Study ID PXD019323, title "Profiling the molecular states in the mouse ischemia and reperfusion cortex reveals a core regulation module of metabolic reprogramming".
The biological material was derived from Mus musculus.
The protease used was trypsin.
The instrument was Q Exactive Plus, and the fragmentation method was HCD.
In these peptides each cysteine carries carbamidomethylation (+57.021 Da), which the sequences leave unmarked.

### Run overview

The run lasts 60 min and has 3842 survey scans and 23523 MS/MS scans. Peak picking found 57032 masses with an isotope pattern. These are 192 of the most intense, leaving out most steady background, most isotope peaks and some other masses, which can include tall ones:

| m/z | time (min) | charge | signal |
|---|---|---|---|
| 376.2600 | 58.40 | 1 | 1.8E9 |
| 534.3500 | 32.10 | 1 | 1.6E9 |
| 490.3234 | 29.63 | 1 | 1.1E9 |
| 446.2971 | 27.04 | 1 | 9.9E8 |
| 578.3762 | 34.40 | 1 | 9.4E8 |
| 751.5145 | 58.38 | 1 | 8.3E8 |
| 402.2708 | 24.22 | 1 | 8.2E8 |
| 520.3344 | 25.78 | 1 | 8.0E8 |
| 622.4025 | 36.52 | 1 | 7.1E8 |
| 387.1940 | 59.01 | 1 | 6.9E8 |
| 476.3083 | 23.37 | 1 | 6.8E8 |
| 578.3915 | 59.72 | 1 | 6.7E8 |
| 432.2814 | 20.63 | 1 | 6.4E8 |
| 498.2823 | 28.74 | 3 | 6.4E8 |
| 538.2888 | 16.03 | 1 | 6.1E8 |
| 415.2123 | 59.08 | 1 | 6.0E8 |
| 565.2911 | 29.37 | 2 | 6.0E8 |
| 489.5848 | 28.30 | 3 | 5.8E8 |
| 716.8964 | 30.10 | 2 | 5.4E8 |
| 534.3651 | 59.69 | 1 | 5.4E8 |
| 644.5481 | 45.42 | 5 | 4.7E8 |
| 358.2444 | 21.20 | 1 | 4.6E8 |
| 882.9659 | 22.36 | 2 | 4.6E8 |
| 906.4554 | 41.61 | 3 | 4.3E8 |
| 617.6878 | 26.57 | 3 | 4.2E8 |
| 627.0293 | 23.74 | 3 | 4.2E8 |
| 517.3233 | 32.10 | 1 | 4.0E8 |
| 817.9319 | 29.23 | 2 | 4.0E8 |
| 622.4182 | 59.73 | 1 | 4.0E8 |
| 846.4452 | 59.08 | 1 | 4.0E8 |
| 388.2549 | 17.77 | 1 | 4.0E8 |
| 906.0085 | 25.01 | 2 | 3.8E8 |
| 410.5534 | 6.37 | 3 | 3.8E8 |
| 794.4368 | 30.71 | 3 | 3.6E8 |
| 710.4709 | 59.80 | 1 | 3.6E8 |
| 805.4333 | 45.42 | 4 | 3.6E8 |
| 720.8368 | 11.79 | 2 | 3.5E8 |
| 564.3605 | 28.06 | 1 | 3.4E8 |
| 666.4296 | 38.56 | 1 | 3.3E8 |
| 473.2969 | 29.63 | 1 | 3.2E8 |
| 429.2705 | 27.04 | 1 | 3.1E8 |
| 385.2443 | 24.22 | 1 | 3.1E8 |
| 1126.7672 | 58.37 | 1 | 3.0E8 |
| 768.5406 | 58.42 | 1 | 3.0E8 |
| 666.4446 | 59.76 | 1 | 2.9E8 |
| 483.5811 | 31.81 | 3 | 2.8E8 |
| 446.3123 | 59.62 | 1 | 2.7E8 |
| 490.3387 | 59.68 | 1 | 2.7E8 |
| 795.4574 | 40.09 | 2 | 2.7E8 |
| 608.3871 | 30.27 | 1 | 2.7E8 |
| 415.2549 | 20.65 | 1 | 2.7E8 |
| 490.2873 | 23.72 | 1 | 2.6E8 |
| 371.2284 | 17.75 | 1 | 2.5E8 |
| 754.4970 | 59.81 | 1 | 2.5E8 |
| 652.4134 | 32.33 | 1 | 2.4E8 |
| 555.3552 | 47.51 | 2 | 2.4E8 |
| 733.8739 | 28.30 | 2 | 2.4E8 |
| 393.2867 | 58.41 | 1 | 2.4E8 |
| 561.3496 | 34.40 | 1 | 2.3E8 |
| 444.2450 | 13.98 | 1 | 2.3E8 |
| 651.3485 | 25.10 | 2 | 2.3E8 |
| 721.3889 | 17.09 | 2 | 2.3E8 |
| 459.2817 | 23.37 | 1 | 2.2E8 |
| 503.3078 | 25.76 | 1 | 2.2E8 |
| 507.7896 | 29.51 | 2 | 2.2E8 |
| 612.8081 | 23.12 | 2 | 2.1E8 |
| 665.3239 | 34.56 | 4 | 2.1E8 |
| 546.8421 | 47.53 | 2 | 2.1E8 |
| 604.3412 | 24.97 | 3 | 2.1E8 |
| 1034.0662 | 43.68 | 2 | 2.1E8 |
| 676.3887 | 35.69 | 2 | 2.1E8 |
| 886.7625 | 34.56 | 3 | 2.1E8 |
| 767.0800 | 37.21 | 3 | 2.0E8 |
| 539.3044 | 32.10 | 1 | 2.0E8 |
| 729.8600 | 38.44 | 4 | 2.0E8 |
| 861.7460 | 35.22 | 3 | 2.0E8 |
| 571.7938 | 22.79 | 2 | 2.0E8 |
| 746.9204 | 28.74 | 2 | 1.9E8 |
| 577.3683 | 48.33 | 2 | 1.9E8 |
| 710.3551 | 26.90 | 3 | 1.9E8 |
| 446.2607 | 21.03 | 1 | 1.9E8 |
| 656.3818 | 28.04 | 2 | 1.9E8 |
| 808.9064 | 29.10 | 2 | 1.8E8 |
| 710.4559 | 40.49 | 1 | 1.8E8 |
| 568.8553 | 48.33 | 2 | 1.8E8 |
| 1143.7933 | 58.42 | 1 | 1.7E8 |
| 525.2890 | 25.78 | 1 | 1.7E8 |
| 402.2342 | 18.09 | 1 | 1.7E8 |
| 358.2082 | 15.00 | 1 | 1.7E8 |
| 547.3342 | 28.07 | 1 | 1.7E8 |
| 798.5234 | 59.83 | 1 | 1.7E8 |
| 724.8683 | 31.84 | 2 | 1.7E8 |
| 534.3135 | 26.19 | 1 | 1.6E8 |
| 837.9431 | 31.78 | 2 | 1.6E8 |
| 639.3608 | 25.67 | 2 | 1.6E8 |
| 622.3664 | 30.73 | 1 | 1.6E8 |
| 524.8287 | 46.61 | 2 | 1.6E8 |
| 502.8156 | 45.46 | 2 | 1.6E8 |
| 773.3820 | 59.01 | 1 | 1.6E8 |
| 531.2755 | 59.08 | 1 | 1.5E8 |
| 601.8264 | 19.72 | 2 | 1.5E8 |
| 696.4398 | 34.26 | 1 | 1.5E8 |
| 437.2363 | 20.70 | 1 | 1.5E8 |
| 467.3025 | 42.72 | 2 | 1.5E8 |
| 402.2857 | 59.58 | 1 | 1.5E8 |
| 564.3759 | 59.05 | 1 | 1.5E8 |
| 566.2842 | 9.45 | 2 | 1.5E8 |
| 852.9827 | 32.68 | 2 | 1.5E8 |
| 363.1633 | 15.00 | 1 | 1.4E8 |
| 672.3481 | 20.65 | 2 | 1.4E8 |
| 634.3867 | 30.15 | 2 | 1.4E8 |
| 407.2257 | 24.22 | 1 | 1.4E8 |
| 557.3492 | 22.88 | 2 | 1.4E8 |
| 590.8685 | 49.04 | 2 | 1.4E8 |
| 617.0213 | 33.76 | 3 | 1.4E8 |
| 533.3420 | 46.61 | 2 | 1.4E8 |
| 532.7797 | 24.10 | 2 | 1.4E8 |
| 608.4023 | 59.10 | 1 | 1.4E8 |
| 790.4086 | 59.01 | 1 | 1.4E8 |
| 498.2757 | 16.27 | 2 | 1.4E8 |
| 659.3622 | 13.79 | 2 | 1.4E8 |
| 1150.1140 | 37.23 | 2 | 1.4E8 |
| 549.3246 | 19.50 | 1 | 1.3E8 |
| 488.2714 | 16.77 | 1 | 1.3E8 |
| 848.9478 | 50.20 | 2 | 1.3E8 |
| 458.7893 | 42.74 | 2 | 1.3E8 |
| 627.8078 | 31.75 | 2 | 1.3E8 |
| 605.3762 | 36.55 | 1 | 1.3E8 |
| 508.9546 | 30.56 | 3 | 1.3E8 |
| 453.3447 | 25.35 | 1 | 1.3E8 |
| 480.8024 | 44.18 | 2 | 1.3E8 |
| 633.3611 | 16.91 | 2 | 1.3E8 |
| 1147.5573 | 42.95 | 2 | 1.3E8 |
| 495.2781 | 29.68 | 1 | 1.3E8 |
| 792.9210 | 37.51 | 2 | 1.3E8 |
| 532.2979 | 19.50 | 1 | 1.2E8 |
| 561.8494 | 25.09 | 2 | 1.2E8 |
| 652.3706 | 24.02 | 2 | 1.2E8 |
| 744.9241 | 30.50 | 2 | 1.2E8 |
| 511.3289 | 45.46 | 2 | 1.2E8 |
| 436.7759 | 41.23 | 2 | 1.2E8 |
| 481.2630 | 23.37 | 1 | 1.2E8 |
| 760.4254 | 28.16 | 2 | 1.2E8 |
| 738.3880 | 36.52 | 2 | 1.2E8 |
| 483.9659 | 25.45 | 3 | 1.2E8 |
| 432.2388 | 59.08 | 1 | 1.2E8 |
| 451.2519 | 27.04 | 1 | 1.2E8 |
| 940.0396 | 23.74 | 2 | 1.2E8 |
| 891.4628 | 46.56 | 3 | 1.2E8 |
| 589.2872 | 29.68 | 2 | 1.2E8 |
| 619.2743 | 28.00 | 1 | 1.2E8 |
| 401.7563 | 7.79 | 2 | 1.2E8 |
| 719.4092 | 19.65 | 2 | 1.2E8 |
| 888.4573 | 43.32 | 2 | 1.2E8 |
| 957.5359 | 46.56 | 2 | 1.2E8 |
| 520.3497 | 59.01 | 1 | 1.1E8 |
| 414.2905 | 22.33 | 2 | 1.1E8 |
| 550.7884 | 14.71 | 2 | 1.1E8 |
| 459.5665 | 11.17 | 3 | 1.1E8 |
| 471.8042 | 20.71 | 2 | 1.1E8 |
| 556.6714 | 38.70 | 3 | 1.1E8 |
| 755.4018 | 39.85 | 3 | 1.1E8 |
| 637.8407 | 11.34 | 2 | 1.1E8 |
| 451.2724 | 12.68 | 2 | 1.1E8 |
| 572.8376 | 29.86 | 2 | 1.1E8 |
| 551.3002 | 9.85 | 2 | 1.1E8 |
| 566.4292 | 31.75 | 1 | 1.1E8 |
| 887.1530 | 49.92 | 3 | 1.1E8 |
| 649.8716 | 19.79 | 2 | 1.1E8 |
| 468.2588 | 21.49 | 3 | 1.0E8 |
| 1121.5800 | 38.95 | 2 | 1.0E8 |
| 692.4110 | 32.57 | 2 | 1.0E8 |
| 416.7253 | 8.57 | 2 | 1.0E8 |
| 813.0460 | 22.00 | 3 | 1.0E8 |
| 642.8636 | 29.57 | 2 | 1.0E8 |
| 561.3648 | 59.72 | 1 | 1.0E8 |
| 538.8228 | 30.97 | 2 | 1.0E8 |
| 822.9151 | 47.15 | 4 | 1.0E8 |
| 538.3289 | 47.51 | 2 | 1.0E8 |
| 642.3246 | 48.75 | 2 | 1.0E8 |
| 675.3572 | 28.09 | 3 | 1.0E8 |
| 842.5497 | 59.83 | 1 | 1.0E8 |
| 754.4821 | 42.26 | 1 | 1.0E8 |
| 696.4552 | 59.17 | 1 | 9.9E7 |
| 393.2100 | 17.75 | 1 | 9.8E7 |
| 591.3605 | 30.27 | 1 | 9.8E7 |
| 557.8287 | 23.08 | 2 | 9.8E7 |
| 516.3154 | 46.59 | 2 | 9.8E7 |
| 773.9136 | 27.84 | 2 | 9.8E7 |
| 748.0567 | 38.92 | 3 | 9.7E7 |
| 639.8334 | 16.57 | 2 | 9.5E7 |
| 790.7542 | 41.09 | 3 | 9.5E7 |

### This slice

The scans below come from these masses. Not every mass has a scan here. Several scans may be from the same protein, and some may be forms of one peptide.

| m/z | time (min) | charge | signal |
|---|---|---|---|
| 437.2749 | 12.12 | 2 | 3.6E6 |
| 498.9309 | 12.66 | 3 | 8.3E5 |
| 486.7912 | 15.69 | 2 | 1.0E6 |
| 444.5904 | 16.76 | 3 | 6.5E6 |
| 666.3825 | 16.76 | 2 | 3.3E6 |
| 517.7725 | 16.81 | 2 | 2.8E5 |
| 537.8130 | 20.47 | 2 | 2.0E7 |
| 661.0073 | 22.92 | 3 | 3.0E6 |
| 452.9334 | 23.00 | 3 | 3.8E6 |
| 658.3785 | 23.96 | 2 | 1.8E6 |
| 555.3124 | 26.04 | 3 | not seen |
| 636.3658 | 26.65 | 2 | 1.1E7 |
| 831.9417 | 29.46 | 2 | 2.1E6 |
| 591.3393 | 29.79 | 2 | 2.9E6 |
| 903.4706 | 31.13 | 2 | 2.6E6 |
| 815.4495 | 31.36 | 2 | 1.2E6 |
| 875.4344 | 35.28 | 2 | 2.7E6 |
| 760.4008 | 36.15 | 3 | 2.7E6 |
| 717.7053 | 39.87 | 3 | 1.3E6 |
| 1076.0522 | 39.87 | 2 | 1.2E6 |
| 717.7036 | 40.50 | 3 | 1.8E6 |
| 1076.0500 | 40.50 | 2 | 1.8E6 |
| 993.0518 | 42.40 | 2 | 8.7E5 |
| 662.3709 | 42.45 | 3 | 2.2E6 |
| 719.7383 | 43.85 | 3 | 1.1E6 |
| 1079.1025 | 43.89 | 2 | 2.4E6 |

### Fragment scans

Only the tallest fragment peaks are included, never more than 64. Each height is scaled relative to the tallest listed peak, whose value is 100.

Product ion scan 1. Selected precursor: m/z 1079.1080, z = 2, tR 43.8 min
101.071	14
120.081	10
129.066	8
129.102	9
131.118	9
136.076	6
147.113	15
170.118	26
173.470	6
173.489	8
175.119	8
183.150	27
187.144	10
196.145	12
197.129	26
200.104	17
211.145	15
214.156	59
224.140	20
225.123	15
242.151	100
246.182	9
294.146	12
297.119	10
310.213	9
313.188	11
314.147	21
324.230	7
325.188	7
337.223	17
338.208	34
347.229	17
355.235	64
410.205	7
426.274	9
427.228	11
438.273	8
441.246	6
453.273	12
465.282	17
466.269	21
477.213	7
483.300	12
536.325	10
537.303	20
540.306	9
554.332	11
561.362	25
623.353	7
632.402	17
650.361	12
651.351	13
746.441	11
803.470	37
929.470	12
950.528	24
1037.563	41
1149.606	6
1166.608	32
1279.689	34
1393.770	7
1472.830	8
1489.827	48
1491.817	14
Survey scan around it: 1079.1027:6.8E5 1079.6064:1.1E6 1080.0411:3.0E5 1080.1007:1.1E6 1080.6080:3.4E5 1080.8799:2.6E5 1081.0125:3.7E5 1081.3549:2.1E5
Candidates, best first:
1. QLLQANPILESFGNAK(+86.04)TVK (prob. 90%)
Fragment annotation: 101.071 a1, 120.081 imm. F, 129.102 y1-H2O, 147.113 y1, 183.150 int. PI-CO, 200.104 int. QA, 211.145 int. PI, 214.156 a2, 224.140 b2-H2O, 225.123 b2-NH3, 242.151 b2, 246.182 y2, 313.188 int. LQA, 314.147 int. QAN, 324.230 int. PIL, 325.188 int. NPI, 337.223 b3-H2O, 338.208 b3-NH3, 347.229 y3, 355.235 b3, 426.274 int. LLQA, 427.228 int. LQAN, 438.273 int. NPIL, 453.273 int. PILE, 465.282 b4-H2O, 466.269 b4-NH3, 483.300 b4, 536.325 b5-H2O, 537.303 b5-NH3, 540.306 int. PILES, 554.332 b5, 561.362 y4, 632.402 y5, 650.361 b6-H2O, 651.351 b6-NH3, 746.441 y6, 803.470 y7, 950.528 y8, 1037.563 y9, 1166.608 y10, 1279.689 y11, 1489.827 y13

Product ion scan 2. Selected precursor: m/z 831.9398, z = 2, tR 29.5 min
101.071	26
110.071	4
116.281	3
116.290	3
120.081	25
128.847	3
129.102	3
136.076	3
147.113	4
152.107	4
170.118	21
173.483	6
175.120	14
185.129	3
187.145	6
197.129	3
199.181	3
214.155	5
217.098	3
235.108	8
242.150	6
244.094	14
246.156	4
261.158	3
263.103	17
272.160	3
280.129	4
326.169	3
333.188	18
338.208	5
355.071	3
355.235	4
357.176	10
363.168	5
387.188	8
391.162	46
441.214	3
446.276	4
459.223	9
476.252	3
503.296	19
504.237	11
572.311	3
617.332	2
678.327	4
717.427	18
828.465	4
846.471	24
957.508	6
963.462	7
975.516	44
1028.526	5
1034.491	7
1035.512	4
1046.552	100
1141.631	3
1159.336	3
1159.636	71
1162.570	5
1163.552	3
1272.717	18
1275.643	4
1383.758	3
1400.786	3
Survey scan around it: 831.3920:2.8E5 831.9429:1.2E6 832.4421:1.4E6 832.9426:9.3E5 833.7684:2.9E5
Candidates, best first:
1. FDQLLAEEK(+86.04)GISAR (prob. 90%)
Fragment annotation: 101.071 imm. Q, 120.081 imm. F, 175.120 y1, 185.129 int. LA, 214.155 int. QL-CO, 235.108 a2, 242.150 int. QL, 244.094 int. DQ, 246.156 y2, 263.103 b2, 272.160 int. K(+86.04)G, 333.188 y3, 355.235 int. QLL, 357.176 int. DQL, 363.168 a3, 391.162 b3, 446.276 y4, 503.296 y5, 617.332 b5, 717.427 y6, 828.465 y7-H2O, 846.471 y7, 957.508 y8-H2O, 975.516 y8, 1046.552 y9, 1141.631 y10-H2O, 1159.636 y10, 1272.717 y11, 1383.758 y12-NH3, 1400.786 y12

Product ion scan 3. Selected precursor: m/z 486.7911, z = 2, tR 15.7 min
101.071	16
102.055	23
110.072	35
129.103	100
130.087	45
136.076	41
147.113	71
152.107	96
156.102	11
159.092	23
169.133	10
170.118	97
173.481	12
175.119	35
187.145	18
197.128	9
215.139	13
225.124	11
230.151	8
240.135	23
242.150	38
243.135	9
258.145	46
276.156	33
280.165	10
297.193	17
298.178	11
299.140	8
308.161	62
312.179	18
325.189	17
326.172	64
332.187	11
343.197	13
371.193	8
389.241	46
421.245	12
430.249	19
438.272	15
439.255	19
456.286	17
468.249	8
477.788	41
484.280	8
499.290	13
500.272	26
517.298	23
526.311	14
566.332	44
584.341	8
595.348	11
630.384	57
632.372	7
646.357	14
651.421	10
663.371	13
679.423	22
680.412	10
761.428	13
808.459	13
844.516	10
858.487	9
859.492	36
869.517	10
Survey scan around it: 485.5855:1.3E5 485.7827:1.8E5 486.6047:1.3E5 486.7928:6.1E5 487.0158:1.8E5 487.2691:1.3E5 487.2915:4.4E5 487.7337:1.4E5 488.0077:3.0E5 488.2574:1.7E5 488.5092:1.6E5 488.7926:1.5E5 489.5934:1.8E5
Candidates, best first:
1. QK(+86.04)LQLEK (prob. 90%)
Fragment annotation: 101.071 a1, 102.055 imm. E, 129.103 y1-H2O, 130.087 y1-NH3, 147.113 y1, 215.139 int. LE-CO, 225.124 int. LE-H2O, 242.150 int. LQ, 243.135 int. LE, 258.145 y2-H2O, 276.156 y2, 325.189 b2-H2O, 326.172 b2-NH3, 343.197 b2, 371.193 int. QLE, 389.241 y3, 438.272 b3-H2O, 439.255 b3-NH3, 456.286 b3, 477.788 precursor-H2O^2, 484.280 int. LQLE, 499.290 y4-H2O, 500.272 y4-NH3, 517.298 y4, 566.332 b4-H2O, 584.341 b4, 630.384 y5, 808.459 b6-H2O, 844.516 y6

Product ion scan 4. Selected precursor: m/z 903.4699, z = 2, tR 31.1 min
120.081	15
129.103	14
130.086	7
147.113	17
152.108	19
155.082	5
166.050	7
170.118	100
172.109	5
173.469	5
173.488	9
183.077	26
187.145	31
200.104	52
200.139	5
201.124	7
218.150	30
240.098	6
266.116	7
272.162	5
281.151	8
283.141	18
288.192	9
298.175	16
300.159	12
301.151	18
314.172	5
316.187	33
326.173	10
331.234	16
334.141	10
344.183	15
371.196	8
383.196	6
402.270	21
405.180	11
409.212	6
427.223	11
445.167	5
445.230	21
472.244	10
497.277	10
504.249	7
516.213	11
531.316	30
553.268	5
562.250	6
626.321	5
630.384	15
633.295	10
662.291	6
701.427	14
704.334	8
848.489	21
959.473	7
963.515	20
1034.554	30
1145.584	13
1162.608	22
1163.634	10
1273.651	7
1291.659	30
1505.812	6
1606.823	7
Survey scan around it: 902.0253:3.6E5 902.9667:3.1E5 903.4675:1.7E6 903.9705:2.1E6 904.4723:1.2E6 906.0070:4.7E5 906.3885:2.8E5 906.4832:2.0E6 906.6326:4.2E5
Candidates, best first:
1. AQTK(+86.04)EQADFAVEALAK (prob. 90%)
Fragment annotation: 120.081 imm. F, 129.103 y1-H2O, 130.086 y1-NH3, 147.113 y1, 172.109 a2, 183.077 b2-NH3, 200.104 b2, 200.139 y2-H2O, 201.124 y2-NH3, 218.150 y2, 283.141 b3-H2O, 288.192 int. TK(+86.04)-CO, 298.175 int. TK(+86.04)-H2O, 301.151 b3, 314.172 int. EAL, 316.187 int. TK(+86.04), 326.173 int. K(+86.04)E-H2O, 331.234 y3, 334.141 int. ADF, 344.183 int. K(+86.04)E, 371.196 int. AVEA, 402.270 y4, 405.180 int. ADFA, 427.223 int. TK(+86.04)E-H2O, 445.230 int. TK(+86.04)E, 472.244 int. K(+86.04)EQ, 497.277 b4-H2O, 531.316 y5, 553.268 b9^2, 626.321 b5-H2O, 630.384 y6, 701.427 y7, 848.489 y8, 963.515 y9, 1034.554 y10, 1145.584 y11-NH3, 1162.608 y11, 1273.651 y12-H2O, 1291.659 y12, 1606.823 y14

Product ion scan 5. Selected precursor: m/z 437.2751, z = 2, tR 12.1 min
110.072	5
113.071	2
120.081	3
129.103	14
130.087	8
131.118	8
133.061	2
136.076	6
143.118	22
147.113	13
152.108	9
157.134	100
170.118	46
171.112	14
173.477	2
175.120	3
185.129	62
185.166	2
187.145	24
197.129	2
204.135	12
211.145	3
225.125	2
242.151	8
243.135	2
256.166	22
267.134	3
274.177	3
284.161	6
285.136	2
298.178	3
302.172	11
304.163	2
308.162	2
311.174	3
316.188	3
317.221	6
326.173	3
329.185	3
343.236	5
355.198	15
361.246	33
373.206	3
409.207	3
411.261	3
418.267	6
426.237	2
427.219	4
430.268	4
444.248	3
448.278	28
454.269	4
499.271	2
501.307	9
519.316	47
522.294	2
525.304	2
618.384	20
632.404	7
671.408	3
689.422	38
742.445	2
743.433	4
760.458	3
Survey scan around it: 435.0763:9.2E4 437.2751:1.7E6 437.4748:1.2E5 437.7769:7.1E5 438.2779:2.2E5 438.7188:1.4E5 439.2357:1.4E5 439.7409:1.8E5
Candidates, best first:
1. ALAVASK(+86.04)K (prob. 90%)
Fragment annotation: 129.103 y1-H2O, 130.087 y1-NH3, 143.118 int. AV-CO, 147.113 y1, 157.134 a2, 171.112 int. AV, 185.129 b2, 242.151 int. AVA, 256.166 b3, 274.177 int. SK(+86.04)-CO, 284.161 int. SK(+86.04)-H2O, 302.172 int. SK(+86.04), 329.185 int. AVAS, 343.236 y2-H2O, 355.198 int. ASK(+86.04)-H2O, 361.246 y2, 373.206 int. ASK(+86.04), 430.268 y3-H2O, 448.278 y3, 501.307 y4-H2O, 519.316 y4, 618.384 y5, 671.408 y6-H2O, 689.422 y6

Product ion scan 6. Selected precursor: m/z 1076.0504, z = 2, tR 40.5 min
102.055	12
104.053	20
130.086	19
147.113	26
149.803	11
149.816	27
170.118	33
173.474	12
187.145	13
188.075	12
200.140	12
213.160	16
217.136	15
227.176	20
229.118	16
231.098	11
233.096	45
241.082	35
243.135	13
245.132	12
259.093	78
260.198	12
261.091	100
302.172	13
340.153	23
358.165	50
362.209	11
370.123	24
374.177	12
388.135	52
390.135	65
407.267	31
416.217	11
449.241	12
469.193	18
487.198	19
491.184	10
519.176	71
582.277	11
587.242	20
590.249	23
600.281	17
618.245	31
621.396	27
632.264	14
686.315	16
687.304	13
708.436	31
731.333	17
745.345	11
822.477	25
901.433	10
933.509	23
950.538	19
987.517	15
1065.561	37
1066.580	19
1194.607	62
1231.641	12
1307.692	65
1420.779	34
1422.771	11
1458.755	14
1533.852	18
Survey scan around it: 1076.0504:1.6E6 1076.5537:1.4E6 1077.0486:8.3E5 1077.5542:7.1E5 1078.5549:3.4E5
Candidates, best first:
1. MEEEVLLLEDQNSK(+86.04)FIK (prob. 90%)
Fragment annotation: 102.055 imm. E, 104.053 imm. M, 130.086 y1-NH3, 147.113 y1, 213.160 int. VL, 227.176 int. LL, 229.118 int. EV, 231.098 int. EE-CO, 233.096 a2, 241.082 int. EE-H2O, 243.135 int. LE, 259.093 int. EE, 260.198 y2, 261.091 b2, 302.172 int. SK(+86.04), 340.153 int. EEV-H2O, 358.165 int. EEV, 362.209 int. K(+86.04)F, 388.135 int. EEE, 390.135 b3, 407.267 y3, 416.217 int. NSK(+86.04), 449.241 int. SK(+86.04)F, 491.184 a4, 519.176 b4, 590.249 a5, 618.245 b5, 621.396 y4, 708.436 y5, 731.333 b6, 822.477 y6, 933.509 y7-NH3, 950.538 y7, 1065.561 y8, 1194.607 y9, 1307.692 y10, 1420.779 y11, 1533.852 y12

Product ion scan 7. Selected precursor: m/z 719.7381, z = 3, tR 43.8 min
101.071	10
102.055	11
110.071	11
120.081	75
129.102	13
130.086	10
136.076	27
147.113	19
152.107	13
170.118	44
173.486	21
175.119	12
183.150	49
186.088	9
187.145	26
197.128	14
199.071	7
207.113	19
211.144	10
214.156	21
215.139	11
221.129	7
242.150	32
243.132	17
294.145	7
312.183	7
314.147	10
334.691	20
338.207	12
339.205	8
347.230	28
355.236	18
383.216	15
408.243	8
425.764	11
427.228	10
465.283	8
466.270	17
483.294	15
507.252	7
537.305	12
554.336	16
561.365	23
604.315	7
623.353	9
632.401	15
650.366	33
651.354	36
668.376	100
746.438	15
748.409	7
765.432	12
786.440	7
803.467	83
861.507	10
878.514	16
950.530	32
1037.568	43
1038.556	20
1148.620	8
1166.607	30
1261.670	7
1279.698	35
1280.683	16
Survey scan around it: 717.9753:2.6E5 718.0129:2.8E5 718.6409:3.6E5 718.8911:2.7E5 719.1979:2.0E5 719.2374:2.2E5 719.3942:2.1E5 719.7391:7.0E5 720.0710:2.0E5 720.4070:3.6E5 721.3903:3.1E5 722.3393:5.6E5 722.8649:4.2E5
The same neutral mass as scan 1, at another charge and at about the same time. The peaks in common include scan 1's y4, y5, y6, y7, y8, y9, y10 and y11.
Candidates, best first:
1. QLLQANPILESFGNAK(+86.04)TVK (prob. 90%)
Fragment annotation: 101.071 a1, 102.055 imm. E, 120.081 imm. F, 129.102 y1-H2O, 130.086 y1-NH3, 147.113 y1, 183.150 int. PI-CO, 186.088 int. AN, 211.144 int. PI, 214.156 a2, 242.150 b2, 314.147 int. QAN, 338.207 b3-NH3, 347.230 y3, 355.236 b3, 465.283 b4-H2O, 466.270 b4-NH3, 483.294 b4, 537.305 b5-NH3, 554.336 b5, 561.365 y4, 632.401 y5, 650.366 b6-H2O, 651.354 b6-NH3, 668.376 b6, 746.438 y6, 748.409 b7-NH3, 765.432 b7, 786.440 y7-NH3, 803.467 y7, 878.514 b8, 950.530 y8, 1037.568 y9, 1166.607 y10, 1261.670 y11-H2O, 1279.698 y11

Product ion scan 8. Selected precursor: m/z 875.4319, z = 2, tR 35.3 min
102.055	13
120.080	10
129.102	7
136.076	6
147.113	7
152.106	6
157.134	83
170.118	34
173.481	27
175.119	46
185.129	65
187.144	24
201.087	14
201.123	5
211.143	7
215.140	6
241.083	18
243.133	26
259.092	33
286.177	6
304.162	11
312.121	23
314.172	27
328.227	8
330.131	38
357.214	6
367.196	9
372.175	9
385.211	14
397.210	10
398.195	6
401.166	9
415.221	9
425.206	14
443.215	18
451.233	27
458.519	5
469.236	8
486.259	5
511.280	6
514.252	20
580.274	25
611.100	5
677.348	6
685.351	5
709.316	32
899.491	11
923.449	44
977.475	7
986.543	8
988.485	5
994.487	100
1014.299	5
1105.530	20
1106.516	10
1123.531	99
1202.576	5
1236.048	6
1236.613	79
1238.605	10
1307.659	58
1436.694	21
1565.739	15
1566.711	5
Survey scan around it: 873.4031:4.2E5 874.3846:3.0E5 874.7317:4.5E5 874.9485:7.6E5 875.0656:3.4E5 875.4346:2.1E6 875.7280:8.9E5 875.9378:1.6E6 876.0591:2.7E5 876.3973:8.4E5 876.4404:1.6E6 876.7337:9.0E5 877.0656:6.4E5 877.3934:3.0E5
Candidates, best first:
1. ALEEALEAK(+86.04)EEFER (prob. 90%)
Fragment annotation: 102.055 imm. E, 120.080 imm. F, 157.134 a2, 175.119 y1, 185.129 b2, 201.087 int. EA, 215.140 int. LE-CO, 241.083 int. EE-H2O, 243.133 int. LE, 259.092 int. EE, 286.177 a3, 304.162 y2, 312.121 int. EEA-H2O, 314.172 b3, 330.131 int. EEA, 372.175 int. LEE, 385.211 int. ALEA, 415.221 a4, 425.206 b4-H2O, 443.215 b4, 451.233 y3, 486.259 a5, 514.252 b5, 580.274 y4, 709.316 y5, 923.449 y6, 994.487 y7, 1123.531 y8, 1236.613 y9, 1307.659 y10, 1436.694 y11, 1565.739 y12

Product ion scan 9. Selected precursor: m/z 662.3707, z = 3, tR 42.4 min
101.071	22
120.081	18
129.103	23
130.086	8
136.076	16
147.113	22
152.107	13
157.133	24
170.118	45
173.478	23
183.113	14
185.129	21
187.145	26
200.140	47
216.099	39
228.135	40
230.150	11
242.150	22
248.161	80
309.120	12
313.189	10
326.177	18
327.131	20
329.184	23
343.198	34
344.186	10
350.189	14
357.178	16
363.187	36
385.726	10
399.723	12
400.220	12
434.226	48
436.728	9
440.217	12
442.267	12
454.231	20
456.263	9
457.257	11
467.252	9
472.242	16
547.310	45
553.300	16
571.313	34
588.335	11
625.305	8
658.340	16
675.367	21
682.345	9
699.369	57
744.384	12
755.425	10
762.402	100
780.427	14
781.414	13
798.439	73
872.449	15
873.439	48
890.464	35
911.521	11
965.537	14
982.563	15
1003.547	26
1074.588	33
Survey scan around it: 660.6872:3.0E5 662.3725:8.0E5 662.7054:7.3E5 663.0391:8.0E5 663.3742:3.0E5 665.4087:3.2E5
Candidates, best first:
1. NLEK(+86.04)QVLALQSQLADTK (prob. 90%)
Fragment annotation: 101.071 imm. Q, 129.103 y1-H2O, 130.086 y1-NH3, 147.113 y1, 157.133 int. LA-CO, 185.129 int. LA, 200.140 a2, 216.099 int. QS, 228.135 b2, 230.150 y2-H2O, 242.150 int. LQ, 248.161 y2, 313.189 int. ALQ, 329.184 a3, 343.198 int. K(+86.04)Q, 350.189 b5^2, 357.178 b3, 363.187 y3, 399.723 b6^2, 400.220 int. ALQS, 434.226 y4, 436.728 y8-H2O^2, 442.267 int. K(+86.04)QV, 454.231 int. EK(+86.04)Q-H2O, 456.263 b7^2, 472.242 int. EK(+86.04)Q, 547.310 y5, 553.300 b4-H2O, 571.313 b4, 658.340 y6-NH3, 675.367 y6, 682.345 b5-NH3, 699.369 b5, 744.384 y7-H2O, 762.402 y7, 780.427 b6-H2O, 781.414 b6-NH3, 798.439 b6, 872.449 y8-H2O, 873.439 y8-NH3, 890.464 y8, 911.521 b7, 965.537 b8-NH3, 982.563 b8, 1003.547 y9, 1074.588 y10

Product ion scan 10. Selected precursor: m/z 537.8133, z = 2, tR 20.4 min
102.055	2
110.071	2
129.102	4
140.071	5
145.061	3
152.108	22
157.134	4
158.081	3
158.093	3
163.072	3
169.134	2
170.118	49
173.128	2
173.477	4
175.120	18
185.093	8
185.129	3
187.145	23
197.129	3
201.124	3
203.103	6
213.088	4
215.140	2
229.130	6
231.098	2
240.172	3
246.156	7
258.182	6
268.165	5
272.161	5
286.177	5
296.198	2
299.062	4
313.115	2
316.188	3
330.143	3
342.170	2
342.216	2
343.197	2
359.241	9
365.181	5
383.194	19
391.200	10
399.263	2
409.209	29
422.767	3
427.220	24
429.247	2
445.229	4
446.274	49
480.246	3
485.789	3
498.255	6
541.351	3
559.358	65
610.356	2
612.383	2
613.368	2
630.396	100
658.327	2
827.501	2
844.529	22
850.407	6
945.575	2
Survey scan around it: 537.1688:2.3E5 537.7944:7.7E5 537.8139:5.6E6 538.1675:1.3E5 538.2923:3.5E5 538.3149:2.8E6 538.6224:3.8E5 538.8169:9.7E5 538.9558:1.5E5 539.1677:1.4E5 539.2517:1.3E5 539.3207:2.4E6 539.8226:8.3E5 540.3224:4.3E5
Candidates, best first:
1. ETK(+86.04)ALSLAR (prob. 90%)
Fragment annotation: 102.055 a1, 157.134 int. AL-CO, 158.093 y1-NH3, 173.128 int. LS-CO, 175.120 y1, 185.129 int. AL, 201.124 int. LS, 203.103 a2, 213.088 b2-H2O, 229.130 y2-NH3, 231.098 b2, 246.156 y2, 258.182 int. K(+86.04)A-CO, 272.161 int. ALS, 286.177 int. K(+86.04)A, 316.188 int. TK(+86.04), 342.216 y3-NH3, 359.241 y3, 399.263 int. K(+86.04)AL, 422.767 y7^2, 427.220 b3-H2O, 429.247 y4-NH3, 445.229 b3, 446.274 y4, 498.255 b4-H2O, 541.351 y5-H2O, 559.358 y5, 612.383 y6-H2O, 613.368 y6-NH3, 630.396 y6, 827.501 y7-NH3, 844.529 y7, 945.575 y8

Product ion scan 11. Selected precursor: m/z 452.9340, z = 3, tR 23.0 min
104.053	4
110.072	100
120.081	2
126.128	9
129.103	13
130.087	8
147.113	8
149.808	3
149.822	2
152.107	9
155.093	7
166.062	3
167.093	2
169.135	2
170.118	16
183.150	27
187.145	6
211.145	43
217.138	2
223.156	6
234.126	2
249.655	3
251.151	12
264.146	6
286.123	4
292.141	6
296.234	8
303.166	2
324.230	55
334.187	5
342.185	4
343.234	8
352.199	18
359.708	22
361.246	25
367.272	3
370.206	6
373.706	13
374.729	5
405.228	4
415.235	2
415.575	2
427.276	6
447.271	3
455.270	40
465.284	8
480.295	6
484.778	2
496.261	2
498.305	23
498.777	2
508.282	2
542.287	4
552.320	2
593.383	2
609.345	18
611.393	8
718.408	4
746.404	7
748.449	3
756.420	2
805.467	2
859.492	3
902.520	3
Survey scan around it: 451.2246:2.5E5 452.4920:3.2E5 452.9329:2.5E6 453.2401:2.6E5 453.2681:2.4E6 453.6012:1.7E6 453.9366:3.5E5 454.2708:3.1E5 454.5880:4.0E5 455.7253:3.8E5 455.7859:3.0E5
Candidates, best first: none found

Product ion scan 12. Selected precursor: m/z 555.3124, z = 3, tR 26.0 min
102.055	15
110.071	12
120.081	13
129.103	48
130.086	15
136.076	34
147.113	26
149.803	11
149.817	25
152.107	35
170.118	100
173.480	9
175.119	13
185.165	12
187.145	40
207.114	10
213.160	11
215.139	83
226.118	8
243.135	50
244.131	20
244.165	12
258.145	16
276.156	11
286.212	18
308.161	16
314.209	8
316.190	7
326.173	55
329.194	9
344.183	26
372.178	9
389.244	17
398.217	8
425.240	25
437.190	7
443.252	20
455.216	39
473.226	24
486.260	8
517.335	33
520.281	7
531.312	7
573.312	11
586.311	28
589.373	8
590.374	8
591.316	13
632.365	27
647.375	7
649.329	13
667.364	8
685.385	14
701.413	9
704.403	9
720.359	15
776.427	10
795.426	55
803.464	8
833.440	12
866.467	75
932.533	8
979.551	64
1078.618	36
Candidates, best first:
1. LEEK(+86.04)VLAYDKLEK (prob. 90%)
Fragment annotation: 102.055 imm. E, 129.103 y1-H2O, 130.086 y1-NH3, 136.076 imm. Y, 147.113 y1, 185.165 int. VL-CO, 213.160 int. VL, 215.139 a2, 243.135 b2, 244.131 int. DK, 258.145 y2-H2O, 276.156 y2, 286.212 int. K(+86.04)V-CO, 314.209 int. K(+86.04)V, 344.183 a3, 372.178 b3, 389.244 y3, 398.217 y6^2, 425.240 int. EK(+86.04)V-H2O, 443.252 int. EK(+86.04)V, 455.216 int. EEK(+86.04)-H2O, 473.226 int. EEK(+86.04), 486.260 int. DKLE, 517.335 y4, 520.281 int. YDKL, 586.311 b4, 632.365 y5, 667.364 b5-H2O, 685.385 b5, 795.426 y6, 866.467 y7, 979.551 y8, 1078.618 y9

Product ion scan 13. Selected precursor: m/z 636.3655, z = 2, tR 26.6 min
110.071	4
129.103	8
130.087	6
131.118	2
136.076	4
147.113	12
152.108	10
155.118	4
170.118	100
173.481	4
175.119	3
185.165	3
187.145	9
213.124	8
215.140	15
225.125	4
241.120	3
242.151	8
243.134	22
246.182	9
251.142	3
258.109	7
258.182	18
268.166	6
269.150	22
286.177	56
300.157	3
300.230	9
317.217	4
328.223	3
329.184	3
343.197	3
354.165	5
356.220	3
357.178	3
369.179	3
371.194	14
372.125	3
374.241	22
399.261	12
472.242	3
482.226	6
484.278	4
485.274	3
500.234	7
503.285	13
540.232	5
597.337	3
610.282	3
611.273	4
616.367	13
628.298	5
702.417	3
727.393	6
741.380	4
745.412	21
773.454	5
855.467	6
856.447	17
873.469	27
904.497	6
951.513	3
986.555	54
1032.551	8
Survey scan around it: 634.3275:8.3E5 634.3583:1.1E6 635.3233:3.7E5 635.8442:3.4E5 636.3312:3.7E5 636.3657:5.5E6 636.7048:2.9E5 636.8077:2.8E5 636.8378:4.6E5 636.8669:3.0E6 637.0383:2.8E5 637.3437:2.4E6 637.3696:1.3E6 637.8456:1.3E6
Candidates, best first:
1. AK(+86.04)LQELEGAVK (prob. 90%)
Fragment annotation: 129.103 y1-H2O, 130.087 y1-NH3, 147.113 y1, 215.140 int. EL-CO, 225.125 int. EL-H2O, 242.151 int. LQ, 243.134 int. EL, 246.182 y2, 258.109 int. QE, 258.182 a2, 268.166 b2-H2O, 269.150 b2-NH3, 286.177 b2, 300.157 int. LEG, 300.230 int. K(+86.04)L-CO, 317.217 y3, 328.223 int. K(+86.04)L, 357.178 int. EGAV, 371.194 int. LQE, 374.241 y4, 399.261 b3, 484.278 int. LQEL, 485.274 y5-H2O, 500.234 int. QELE, 503.285 y5, 616.367 y6, 727.393 y7-H2O, 745.412 y7, 855.467 y8-H2O, 856.447 y8-NH3, 873.469 y8, 986.555 y9

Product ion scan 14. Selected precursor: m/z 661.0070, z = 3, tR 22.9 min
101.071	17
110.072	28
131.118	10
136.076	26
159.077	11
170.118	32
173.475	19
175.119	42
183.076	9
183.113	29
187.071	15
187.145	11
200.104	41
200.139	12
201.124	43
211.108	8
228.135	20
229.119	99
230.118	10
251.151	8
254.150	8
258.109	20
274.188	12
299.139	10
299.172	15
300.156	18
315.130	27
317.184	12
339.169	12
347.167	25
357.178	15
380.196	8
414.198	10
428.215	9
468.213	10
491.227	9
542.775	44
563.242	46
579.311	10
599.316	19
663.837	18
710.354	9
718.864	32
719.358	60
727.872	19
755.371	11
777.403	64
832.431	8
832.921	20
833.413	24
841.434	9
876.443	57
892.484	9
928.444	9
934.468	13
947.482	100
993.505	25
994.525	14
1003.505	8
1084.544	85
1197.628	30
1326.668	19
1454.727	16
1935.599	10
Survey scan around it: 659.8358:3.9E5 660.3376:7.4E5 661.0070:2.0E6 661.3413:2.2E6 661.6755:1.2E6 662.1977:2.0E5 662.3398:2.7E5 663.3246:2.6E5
Candidates, best first:
1. LDAQVQELHAK(+86.04)VSEGDR (prob. 85%)
Fragment annotation: 101.071 imm. Q, 110.072 imm. H, 159.077 int. DA-CO, 175.119 y1, 187.071 int. DA, 200.104 int. AQ, 200.139 int. QV-CO, 201.124 a2, 211.108 b2-H2O, 228.135 int. QV, 229.119 b2, 251.151 int. LH, 258.109 int. QE, 299.172 int. AQV, 300.156 b3, 315.130 int. DAQ, 339.169 int. VQE-H2O, 347.167 y3, 357.178 int. VQE, 380.196 int. ELH, 414.198 int. DAQV, 428.215 b4, 542.775 y9^2, 563.242 y5, 599.316 y10^2, 663.837 y11^2, 718.864 y12-H2O^2, 719.358 y12-NH3^2, 727.872 y12^2, 777.403 y13^2, 832.431 y14-H2O^2, 832.921 y14-NH3^2, 841.434 y14^2, 876.443 y7, 934.468 y16^2, 947.482 y8, 1084.544 y9, 1197.628 y10, 1326.668 y11, 1454.727 y12

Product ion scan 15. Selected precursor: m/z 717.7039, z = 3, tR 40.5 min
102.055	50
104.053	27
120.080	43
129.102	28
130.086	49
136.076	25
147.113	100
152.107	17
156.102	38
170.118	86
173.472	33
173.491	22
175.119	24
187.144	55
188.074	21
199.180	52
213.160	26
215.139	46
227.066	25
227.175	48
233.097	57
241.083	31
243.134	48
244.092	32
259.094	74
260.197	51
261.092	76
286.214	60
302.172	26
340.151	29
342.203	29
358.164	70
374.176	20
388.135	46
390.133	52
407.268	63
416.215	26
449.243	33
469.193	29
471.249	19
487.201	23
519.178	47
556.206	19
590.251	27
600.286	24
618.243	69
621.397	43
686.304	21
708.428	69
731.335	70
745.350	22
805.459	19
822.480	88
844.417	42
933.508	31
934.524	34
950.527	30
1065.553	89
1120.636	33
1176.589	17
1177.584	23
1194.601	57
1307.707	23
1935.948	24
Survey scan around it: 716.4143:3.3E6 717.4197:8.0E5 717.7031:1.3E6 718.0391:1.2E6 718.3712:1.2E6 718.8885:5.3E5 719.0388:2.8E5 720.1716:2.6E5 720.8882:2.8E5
The same neutral mass as scan 6, at another charge and at about the same time. Recurring here: scan 6's y3, y4, y5, y6, y7, y8, y9 and y10.
Candidates, best first:
1. MEEEVLLLEDQNSK(+86.04)FIK (prob. 90%)
Fragment annotation: 102.055 imm. E, 104.053 imm. M, 120.080 imm. F, 129.102 y1-H2O, 130.086 y1-NH3, 147.113 y1, 199.180 int. LL-CO, 213.160 int. VL, 215.139 int. LE-CO, 227.175 int. LL, 233.097 a2, 241.083 int. EE-H2O, 243.134 int. LE, 244.092 int. DQ, 259.094 int. EE, 260.197 y2, 261.092 b2, 302.172 int. SK(+86.04), 340.151 int. EEV-H2O, 342.203 int. EVL, 358.164 int. EEV, 388.135 int. EEE, 390.133 b3, 407.268 y3, 416.215 int. NSK(+86.04), 449.243 int. SK(+86.04)F, 471.249 int. EEVL, 487.201 int. EEEV, 519.178 b4, 590.251 a5, 618.243 b5, 621.397 y4, 708.428 y5, 731.335 b6, 805.459 y6-NH3, 822.480 y6, 844.417 b7, 933.508 y7-NH3, 950.527 y7, 1065.553 y8, 1176.589 y9-H2O, 1177.584 y9-NH3, 1194.601 y9, 1307.707 y10

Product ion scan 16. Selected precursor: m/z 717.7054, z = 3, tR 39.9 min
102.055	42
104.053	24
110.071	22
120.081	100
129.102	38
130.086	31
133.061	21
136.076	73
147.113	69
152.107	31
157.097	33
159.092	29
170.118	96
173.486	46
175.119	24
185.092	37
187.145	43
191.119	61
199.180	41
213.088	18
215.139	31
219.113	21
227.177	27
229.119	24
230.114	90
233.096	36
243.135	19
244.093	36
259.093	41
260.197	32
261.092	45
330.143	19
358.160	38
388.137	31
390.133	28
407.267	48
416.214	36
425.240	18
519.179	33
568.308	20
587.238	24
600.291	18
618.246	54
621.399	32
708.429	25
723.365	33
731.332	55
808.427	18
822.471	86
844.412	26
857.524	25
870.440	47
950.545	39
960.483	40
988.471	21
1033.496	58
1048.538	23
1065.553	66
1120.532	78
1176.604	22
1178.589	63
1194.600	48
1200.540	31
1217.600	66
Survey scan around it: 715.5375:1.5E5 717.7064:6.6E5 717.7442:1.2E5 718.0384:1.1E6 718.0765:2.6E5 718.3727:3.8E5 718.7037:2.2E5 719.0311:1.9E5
The same precursor as scan 15. The peaks in common include scan 15's y2, y3, y4, y5, y6, y7, y8 and y9.
Candidates, best first:
1. MEEEVLLLEDQNSK(+86.04)FIK (prob. 90%)
Fragment annotation: 102.055 imm. E, 104.053 imm. M, 120.081 imm. F, 129.102 y1-H2O, 130.086 y1-NH3, 147.113 y1, 233.096 a2, 260.197 y2, 261.092 b2, 330.143 int. QNS, 358.160 int. EEV, 388.137 int. EEE, 390.133 b3, 407.267 y3, 416.214 int. NSK(+86.04), 519.179 b4, 618.246 b5, 621.399 y4, 708.429 y5, 731.332 b6, 822.471 y6, 844.412 b7, 950.545 y7, 1048.538 y8-NH3, 1065.553 y8, 1176.604 y9-H2O, 1194.600 y9

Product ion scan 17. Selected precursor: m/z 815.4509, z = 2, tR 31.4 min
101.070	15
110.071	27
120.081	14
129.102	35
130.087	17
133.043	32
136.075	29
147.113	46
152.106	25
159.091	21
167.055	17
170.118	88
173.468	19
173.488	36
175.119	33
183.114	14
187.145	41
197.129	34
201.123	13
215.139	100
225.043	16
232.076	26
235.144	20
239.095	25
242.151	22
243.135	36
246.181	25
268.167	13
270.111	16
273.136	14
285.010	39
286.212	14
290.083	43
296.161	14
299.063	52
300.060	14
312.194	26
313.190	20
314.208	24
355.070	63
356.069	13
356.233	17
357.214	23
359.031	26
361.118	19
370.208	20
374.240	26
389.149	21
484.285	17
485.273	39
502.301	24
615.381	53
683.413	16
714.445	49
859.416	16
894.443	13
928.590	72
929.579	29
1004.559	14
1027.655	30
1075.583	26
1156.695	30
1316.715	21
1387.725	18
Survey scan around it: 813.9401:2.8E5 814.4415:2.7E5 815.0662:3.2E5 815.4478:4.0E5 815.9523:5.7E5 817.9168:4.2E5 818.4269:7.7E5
Candidates, best first:
1. ELACEVK(+86.04)VLQQVK (prob. 90%)
Fragment annotation: 101.070 imm. Q, 129.102 y1-H2O, 130.087 y1-NH3, 133.043 imm. C(cam), 147.113 y1, 215.139 a2, 243.135 b2, 246.181 y2, 296.161 b3-H2O, 357.214 y3-NH3, 361.118 int. ACE, 370.208 int. LQQ, 374.240 y3, 389.149 int. CEV, 484.285 y4-H2O, 485.273 y4-NH3, 502.301 y4, 615.381 y5, 714.445 y6, 928.590 y7, 1027.655 y8, 1156.695 y9, 1316.715 y10

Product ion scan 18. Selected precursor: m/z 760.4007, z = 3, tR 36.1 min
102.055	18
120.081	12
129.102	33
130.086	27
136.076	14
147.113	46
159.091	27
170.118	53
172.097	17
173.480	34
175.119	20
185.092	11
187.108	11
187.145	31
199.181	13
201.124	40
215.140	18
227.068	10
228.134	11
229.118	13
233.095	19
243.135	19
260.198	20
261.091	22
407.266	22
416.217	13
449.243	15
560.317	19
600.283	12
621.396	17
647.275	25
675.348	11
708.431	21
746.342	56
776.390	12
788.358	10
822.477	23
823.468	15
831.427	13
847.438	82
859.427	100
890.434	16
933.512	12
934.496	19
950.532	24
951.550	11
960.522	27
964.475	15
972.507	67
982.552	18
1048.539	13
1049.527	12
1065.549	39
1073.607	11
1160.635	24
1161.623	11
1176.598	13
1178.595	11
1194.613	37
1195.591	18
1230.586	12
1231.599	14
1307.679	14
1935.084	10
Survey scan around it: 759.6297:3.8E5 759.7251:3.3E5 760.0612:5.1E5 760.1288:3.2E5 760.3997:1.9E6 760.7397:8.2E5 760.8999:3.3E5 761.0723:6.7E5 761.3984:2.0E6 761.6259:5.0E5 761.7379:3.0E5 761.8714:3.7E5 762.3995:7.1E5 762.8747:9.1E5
Against scan 16, the neutral mass is about 128.09 Da heavier. Shared peaks include scan 16's y2, y3, y4, y5, y6, y7, y8 and y9. Moved by the same mass: that scan's b4 to 647.275 (b5 here), b5 to 746.342 (b6 here), b6 to 859.427 (b7 here), b7 to 972.507 (b8 here).
Candidates, best first:
1. KMEEEVLLLEDQNSK(+86.04)FIK (prob. 90%)
Fragment annotation: 102.055 imm. E, 120.081 imm. F, 129.102 y1-H2O, 130.086 y1-NH3, 147.113 y1, 201.124 int. EV-CO, 215.140 int. LE-CO, 229.118 int. EV, 233.095 int. ME-CO, 243.135 int. LE, 260.198 y2, 261.091 int. ME, 407.266 y3, 416.217 int. NSK(+86.04), 449.243 int. SK(+86.04)F, 621.396 y4, 647.275 b5, 708.431 y5, 746.342 b6, 822.477 y6, 831.427 a7, 859.427 b7, 933.512 y7-NH3, 950.532 y7, 972.507 b8, 1048.539 y8-NH3, 1065.549 y8, 1176.598 y9-H2O, 1194.613 y9, 1307.679 y10

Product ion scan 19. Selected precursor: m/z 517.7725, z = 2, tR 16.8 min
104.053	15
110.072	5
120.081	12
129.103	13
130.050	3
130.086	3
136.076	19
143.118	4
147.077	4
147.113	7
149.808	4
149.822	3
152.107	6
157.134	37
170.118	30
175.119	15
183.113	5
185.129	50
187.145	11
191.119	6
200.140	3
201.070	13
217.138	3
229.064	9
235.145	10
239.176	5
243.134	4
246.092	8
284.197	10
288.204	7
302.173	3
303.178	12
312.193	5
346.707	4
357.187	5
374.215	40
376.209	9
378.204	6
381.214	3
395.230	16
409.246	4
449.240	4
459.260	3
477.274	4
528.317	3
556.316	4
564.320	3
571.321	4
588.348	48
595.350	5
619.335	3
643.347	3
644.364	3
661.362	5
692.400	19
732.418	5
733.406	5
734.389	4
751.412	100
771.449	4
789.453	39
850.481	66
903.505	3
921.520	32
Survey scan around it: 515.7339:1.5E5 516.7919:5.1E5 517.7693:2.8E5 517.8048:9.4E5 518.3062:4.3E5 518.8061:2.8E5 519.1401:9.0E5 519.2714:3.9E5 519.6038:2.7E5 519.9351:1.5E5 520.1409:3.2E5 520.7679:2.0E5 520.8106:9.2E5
Candidates, best first:
1. MNPPK(+86.04)FSK (prob. 90%)
Fragment annotation: 104.053 imm. M, 120.081 imm. F, 129.103 y1-H2O, 130.086 y1-NH3, 147.113 y1, 229.064 b2-NH3, 246.092 b2, 346.707 y5^2, 381.214 y3, 395.230 y6^2, 595.350 y4, 692.400 y5, 771.449 y6-H2O, 789.453 y6, 903.505 y7

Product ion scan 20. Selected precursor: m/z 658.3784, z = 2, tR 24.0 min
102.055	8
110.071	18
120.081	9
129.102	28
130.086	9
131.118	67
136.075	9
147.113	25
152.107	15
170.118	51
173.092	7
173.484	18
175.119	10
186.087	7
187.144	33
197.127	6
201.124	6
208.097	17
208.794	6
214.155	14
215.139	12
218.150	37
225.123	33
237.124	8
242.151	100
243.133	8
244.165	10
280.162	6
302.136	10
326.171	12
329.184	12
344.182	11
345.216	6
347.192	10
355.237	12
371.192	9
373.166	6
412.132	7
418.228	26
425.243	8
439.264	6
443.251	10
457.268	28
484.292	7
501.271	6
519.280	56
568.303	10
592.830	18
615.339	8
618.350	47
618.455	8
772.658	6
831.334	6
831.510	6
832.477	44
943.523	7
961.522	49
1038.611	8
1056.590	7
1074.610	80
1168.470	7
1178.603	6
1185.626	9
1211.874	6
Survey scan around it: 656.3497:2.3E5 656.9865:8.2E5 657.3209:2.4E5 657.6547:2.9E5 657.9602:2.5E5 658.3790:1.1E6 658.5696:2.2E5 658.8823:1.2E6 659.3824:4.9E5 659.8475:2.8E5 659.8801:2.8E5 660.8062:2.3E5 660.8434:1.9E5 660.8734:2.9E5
Candidates, best first:
1. LQLEK(+86.04)VTAEAK (prob. 90%)
Fragment annotation: 102.055 imm. E, 129.102 y1-H2O, 130.086 y1-NH3, 147.113 y1, 173.092 int. TA, 201.124 y2-NH3, 214.155 a2, 215.139 int. LE-CO, 218.150 y2, 225.123 b2-NH3, 242.151 b2, 243.133 int. LE, 302.136 int. TAE, 326.171 int. EK(+86.04)-H2O, 329.184 y3-H2O, 344.182 int. EK(+86.04), 347.192 y3, 355.237 b3, 371.192 int. QLE, 418.228 y4, 425.243 int. EK(+86.04)V-H2O, 443.251 int. EK(+86.04)V, 457.268 int. LEK(+86.04), 501.271 y5-H2O, 519.280 y5, 592.830 y10-H2O^2, 618.350 y6, 832.477 y7, 943.523 y8-H2O, 961.522 y8, 1056.590 y9-H2O, 1074.610 y9, 1185.626 y10-NH3

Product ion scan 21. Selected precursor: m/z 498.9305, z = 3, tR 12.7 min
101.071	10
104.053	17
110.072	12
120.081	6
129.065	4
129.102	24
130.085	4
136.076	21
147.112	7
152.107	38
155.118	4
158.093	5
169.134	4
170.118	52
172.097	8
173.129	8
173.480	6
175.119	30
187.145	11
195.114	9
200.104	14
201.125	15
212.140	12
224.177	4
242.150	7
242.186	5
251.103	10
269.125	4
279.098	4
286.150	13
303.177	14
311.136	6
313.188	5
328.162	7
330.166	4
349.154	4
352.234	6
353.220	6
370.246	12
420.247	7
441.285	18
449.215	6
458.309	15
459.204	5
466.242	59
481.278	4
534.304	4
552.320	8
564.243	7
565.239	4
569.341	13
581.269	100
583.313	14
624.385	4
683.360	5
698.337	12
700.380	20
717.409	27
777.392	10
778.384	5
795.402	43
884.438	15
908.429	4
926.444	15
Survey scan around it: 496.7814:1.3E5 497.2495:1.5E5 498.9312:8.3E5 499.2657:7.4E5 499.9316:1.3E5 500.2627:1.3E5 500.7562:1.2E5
Candidates, best first:
1. KLQAQMK(+86.04)DYQR (prob. 90%)
Fragment annotation: 101.071 imm. Q, 104.053 imm. M, 136.076 imm. Y, 158.093 y1-NH3, 175.119 y1, 200.104 int. QA, 212.140 b4-H2O^2, 224.177 b2-H2O, 242.150 int. LQ, 242.186 b2, 251.103 int. DY-CO, 279.098 int. DY, 286.150 y2-NH3, 303.177 y2, 313.188 int. LQA, 328.162 int. QAQ, 330.166 int. K(+86.04)D, 352.234 b3-H2O, 353.220 b3-NH3, 370.246 b3, 441.285 b4, 449.215 y3-NH3, 459.204 int. QAQM, 466.242 y3, 552.320 b5-NH3, 564.243 y4-NH3, 569.341 b5, 581.269 y4, 683.360 b6-NH3, 700.380 b6, 777.392 y5-H2O, 778.384 y5-NH3, 795.402 y5, 908.429 y6-H2O, 926.444 y6

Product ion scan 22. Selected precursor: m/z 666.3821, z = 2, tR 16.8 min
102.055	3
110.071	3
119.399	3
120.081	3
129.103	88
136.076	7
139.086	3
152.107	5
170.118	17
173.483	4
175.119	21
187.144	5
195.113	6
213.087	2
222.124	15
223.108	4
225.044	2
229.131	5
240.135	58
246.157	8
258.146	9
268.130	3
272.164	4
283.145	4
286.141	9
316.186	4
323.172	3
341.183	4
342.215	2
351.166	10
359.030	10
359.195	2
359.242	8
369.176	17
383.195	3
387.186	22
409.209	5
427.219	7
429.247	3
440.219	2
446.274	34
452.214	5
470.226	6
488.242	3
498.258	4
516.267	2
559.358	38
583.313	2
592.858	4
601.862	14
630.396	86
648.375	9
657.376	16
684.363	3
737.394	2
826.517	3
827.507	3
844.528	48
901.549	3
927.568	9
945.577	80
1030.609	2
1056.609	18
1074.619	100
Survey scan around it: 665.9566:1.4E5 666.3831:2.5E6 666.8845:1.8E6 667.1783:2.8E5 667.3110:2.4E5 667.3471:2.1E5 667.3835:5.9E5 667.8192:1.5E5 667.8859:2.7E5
Relative to scan 10, the neutral mass is about 257.14 Da heavier. The peaks in common include scan 10's y1, y2, y3, y4, y5, y6, y7 and y8.
Candidates, best first:
1. EKETK(+86.04)ALSLAR (prob. 90%)
Fragment annotation: 102.055 a1, 175.119 y1, 229.131 y2-NH3, 240.135 b2-H2O, 246.157 y2, 258.146 b2, 272.164 int. ALS, 316.186 int. TK(+86.04), 342.215 y3-NH3, 359.195 a3, 359.242 y3, 369.176 b3-H2O, 387.186 b3, 429.247 y4-NH3, 446.274 y4, 470.226 b4-H2O, 516.267 int. ETK(+86.04)A, 559.358 y5, 592.858 y10-H2O^2, 601.862 y10^2, 630.396 y6, 657.376 precursor-H2O^2, 684.363 b5-H2O, 826.517 y7-H2O, 827.507 y7-NH3, 844.528 y7, 927.568 y8-H2O, 945.577 y8, 1056.609 y9-H2O, 1074.619 y9

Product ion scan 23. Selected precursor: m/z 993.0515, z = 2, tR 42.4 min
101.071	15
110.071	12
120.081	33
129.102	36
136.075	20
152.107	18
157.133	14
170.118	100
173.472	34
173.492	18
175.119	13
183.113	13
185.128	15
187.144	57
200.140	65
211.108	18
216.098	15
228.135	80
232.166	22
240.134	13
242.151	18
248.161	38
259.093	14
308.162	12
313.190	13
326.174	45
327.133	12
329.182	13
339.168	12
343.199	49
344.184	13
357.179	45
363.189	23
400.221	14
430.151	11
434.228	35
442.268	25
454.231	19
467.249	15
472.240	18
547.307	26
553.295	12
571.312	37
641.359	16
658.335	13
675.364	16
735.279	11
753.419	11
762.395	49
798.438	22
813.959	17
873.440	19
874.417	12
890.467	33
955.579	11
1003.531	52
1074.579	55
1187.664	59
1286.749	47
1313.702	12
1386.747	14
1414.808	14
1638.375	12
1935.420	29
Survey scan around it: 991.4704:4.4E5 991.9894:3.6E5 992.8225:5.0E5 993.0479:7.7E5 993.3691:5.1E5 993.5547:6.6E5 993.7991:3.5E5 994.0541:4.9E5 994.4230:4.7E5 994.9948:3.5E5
Same neutral mass as scan 9, in a different charge state and at about the same time. Recurring here: that scan's y3, y4, y5, y6, y7, y8, y9 and y10.
Candidates, best first:
1. NLEK(+86.04)QVLALQSQLADTK (prob. 90%)
Fragment annotation: 101.071 imm. Q, 129.102 y1-H2O, 157.133 int. LA-CO, 185.128 int. LA, 200.140 a2, 211.108 b2-NH3, 216.098 int. QS, 228.135 b2, 242.151 int. LQ, 248.161 y2, 313.190 int. ALQ, 326.174 int. EK(+86.04)-H2O, 329.182 a3, 339.168 b3-H2O, 343.199 int. K(+86.04)Q, 344.184 int. EK(+86.04), 357.179 b3, 363.189 y3, 400.221 int. ALQS, 434.228 y4, 442.268 int. K(+86.04)QV, 454.231 int. EK(+86.04)Q-H2O, 472.240 int. EK(+86.04)Q, 547.307 y5, 553.295 b4-H2O, 571.312 b4, 658.335 y6-NH3, 675.364 y6, 762.395 y7, 798.438 b6, 873.440 y8-NH3, 890.467 y8, 1003.531 y9, 1074.579 y10, 1187.664 y11, 1286.749 y12, 1414.808 y13

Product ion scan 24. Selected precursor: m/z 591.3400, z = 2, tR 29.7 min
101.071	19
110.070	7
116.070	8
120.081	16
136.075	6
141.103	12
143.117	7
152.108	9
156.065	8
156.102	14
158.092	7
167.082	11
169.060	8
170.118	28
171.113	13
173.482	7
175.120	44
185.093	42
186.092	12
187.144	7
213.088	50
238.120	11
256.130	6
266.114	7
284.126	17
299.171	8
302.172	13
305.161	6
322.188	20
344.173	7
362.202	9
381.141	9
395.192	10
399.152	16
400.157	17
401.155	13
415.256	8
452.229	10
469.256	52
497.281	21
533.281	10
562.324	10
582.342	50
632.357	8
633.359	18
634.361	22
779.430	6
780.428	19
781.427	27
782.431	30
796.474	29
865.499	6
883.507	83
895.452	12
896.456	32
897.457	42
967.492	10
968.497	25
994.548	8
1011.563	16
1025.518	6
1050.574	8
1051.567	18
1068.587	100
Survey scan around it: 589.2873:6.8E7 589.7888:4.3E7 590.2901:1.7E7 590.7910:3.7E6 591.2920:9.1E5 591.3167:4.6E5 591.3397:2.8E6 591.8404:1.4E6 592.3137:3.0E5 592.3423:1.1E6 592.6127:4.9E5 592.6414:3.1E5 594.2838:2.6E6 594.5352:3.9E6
Candidates, best first:
1. IGQSK(+86.04)IFFR (prob. 90%)
Fragment annotation: 101.071 imm. Q, 120.081 imm. F, 143.117 a2, 158.092 y1-NH3, 171.113 b2, 175.120 y1, 299.171 b3, 302.172 int. SK(+86.04), 305.161 y2-NH3, 322.188 y2, 415.256 int. SK(+86.04)I, 452.229 y3-NH3, 469.256 y3, 497.281 y7-H2O^2, 562.324 int. SK(+86.04)IF, 582.342 y4, 796.474 y5, 865.499 y6-H2O, 883.507 y6, 1011.563 y7, 1050.574 y8-H2O, 1051.567 y8-NH3, 1068.587 y8

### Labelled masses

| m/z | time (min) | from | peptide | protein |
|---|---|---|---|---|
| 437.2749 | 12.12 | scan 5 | ALAVASK(+86.04)K | Myh10 |
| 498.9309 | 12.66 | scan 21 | KLQAQMK(+86.04)DYQR | Myh10 |
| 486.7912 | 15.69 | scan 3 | QK(+86.04)LQLEK | Myh10 (or a close relative) |
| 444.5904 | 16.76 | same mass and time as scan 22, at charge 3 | EKETK(+86.04)ALSLAR | Myh10 (or a close relative) |
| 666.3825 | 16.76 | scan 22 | EKETK(+86.04)ALSLAR | Myh10 (or a close relative) |
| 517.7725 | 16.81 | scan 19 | MNPPK(+86.04)FSK | Myh10 (or a close relative) |
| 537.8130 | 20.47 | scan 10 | ETK(+86.04)ALSLAR | Myh10 (or a close relative) |
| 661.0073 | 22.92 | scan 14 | LDAQVQELHAK(+86.04)VSEGDR | Myh10 |
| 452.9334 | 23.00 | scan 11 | unlabelled | - |
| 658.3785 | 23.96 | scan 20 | LQLEK(+86.04)VTAEAK | Myh10 (or a close relative) |
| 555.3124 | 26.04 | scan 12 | LEEK(+86.04)VLAYDKLEK | Myh10 |
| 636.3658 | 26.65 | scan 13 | AK(+86.04)LQELEGAVK | Myh10 |
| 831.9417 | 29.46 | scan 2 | FDQLLAEEK(+86.04)GISAR | Myh10 |
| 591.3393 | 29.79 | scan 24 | IGQSK(+86.04)IFFR | Myh10 (or a close relative) |
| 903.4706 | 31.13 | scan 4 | AQTK(+86.04)EQADFAVEALAK | Myh10 |
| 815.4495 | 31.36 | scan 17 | ELACEVK(+86.04)VLQQVK | Myh10 |
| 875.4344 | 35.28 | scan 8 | ALEEALEAK(+86.04)EEFER | Myh10 |
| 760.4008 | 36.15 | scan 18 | KMEEEVLLLEDQNSK(+86.04)FIK | Myh10 |
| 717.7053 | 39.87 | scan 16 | MEEEVLLLEDQNSK(+86.04)FIK | Myh10 |
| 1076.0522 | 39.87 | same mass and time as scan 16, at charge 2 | MEEEVLLLEDQNSK(+86.04)FIK | Myh10 |
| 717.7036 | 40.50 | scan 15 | MEEEVLLLEDQNSK(+86.04)FIK | Myh10 |
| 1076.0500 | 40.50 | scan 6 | MEEEVLLLEDQNSK(+86.04)FIK | Myh10 |
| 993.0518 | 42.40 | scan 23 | NLEK(+86.04)QVLALQSQLADTK | Myh10 |
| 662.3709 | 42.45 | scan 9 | NLEK(+86.04)QVLALQSQLADTK | Myh10 |
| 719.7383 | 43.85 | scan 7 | QLLQANPILESFGNAK(+86.04)TVK | Myh10 |
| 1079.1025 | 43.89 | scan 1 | QLLQANPILESFGNAK(+86.04)TVK | Myh10 |

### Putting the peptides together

- Scans 1, 2, 3, 4, 5, 6, 7, 8, 9, 10, 12, 13, 14, 15, 16, 17, 18, 19, 20, 21, 22, 23 and 24: 19 peptides of Myosin-10 (Myh10, Q61879). These scans cover residues 79-86, 217-235, 411-426, 763-771, 967-979, 982-999, 1235-1247, 1257-1273, 1361-1377, 1408-1420, 1453-1466, 1480-1504, 1613-1620, 1649-1659 and 1799-1809 of its 1976 residues. 6 of the peptides could also come from a close relative.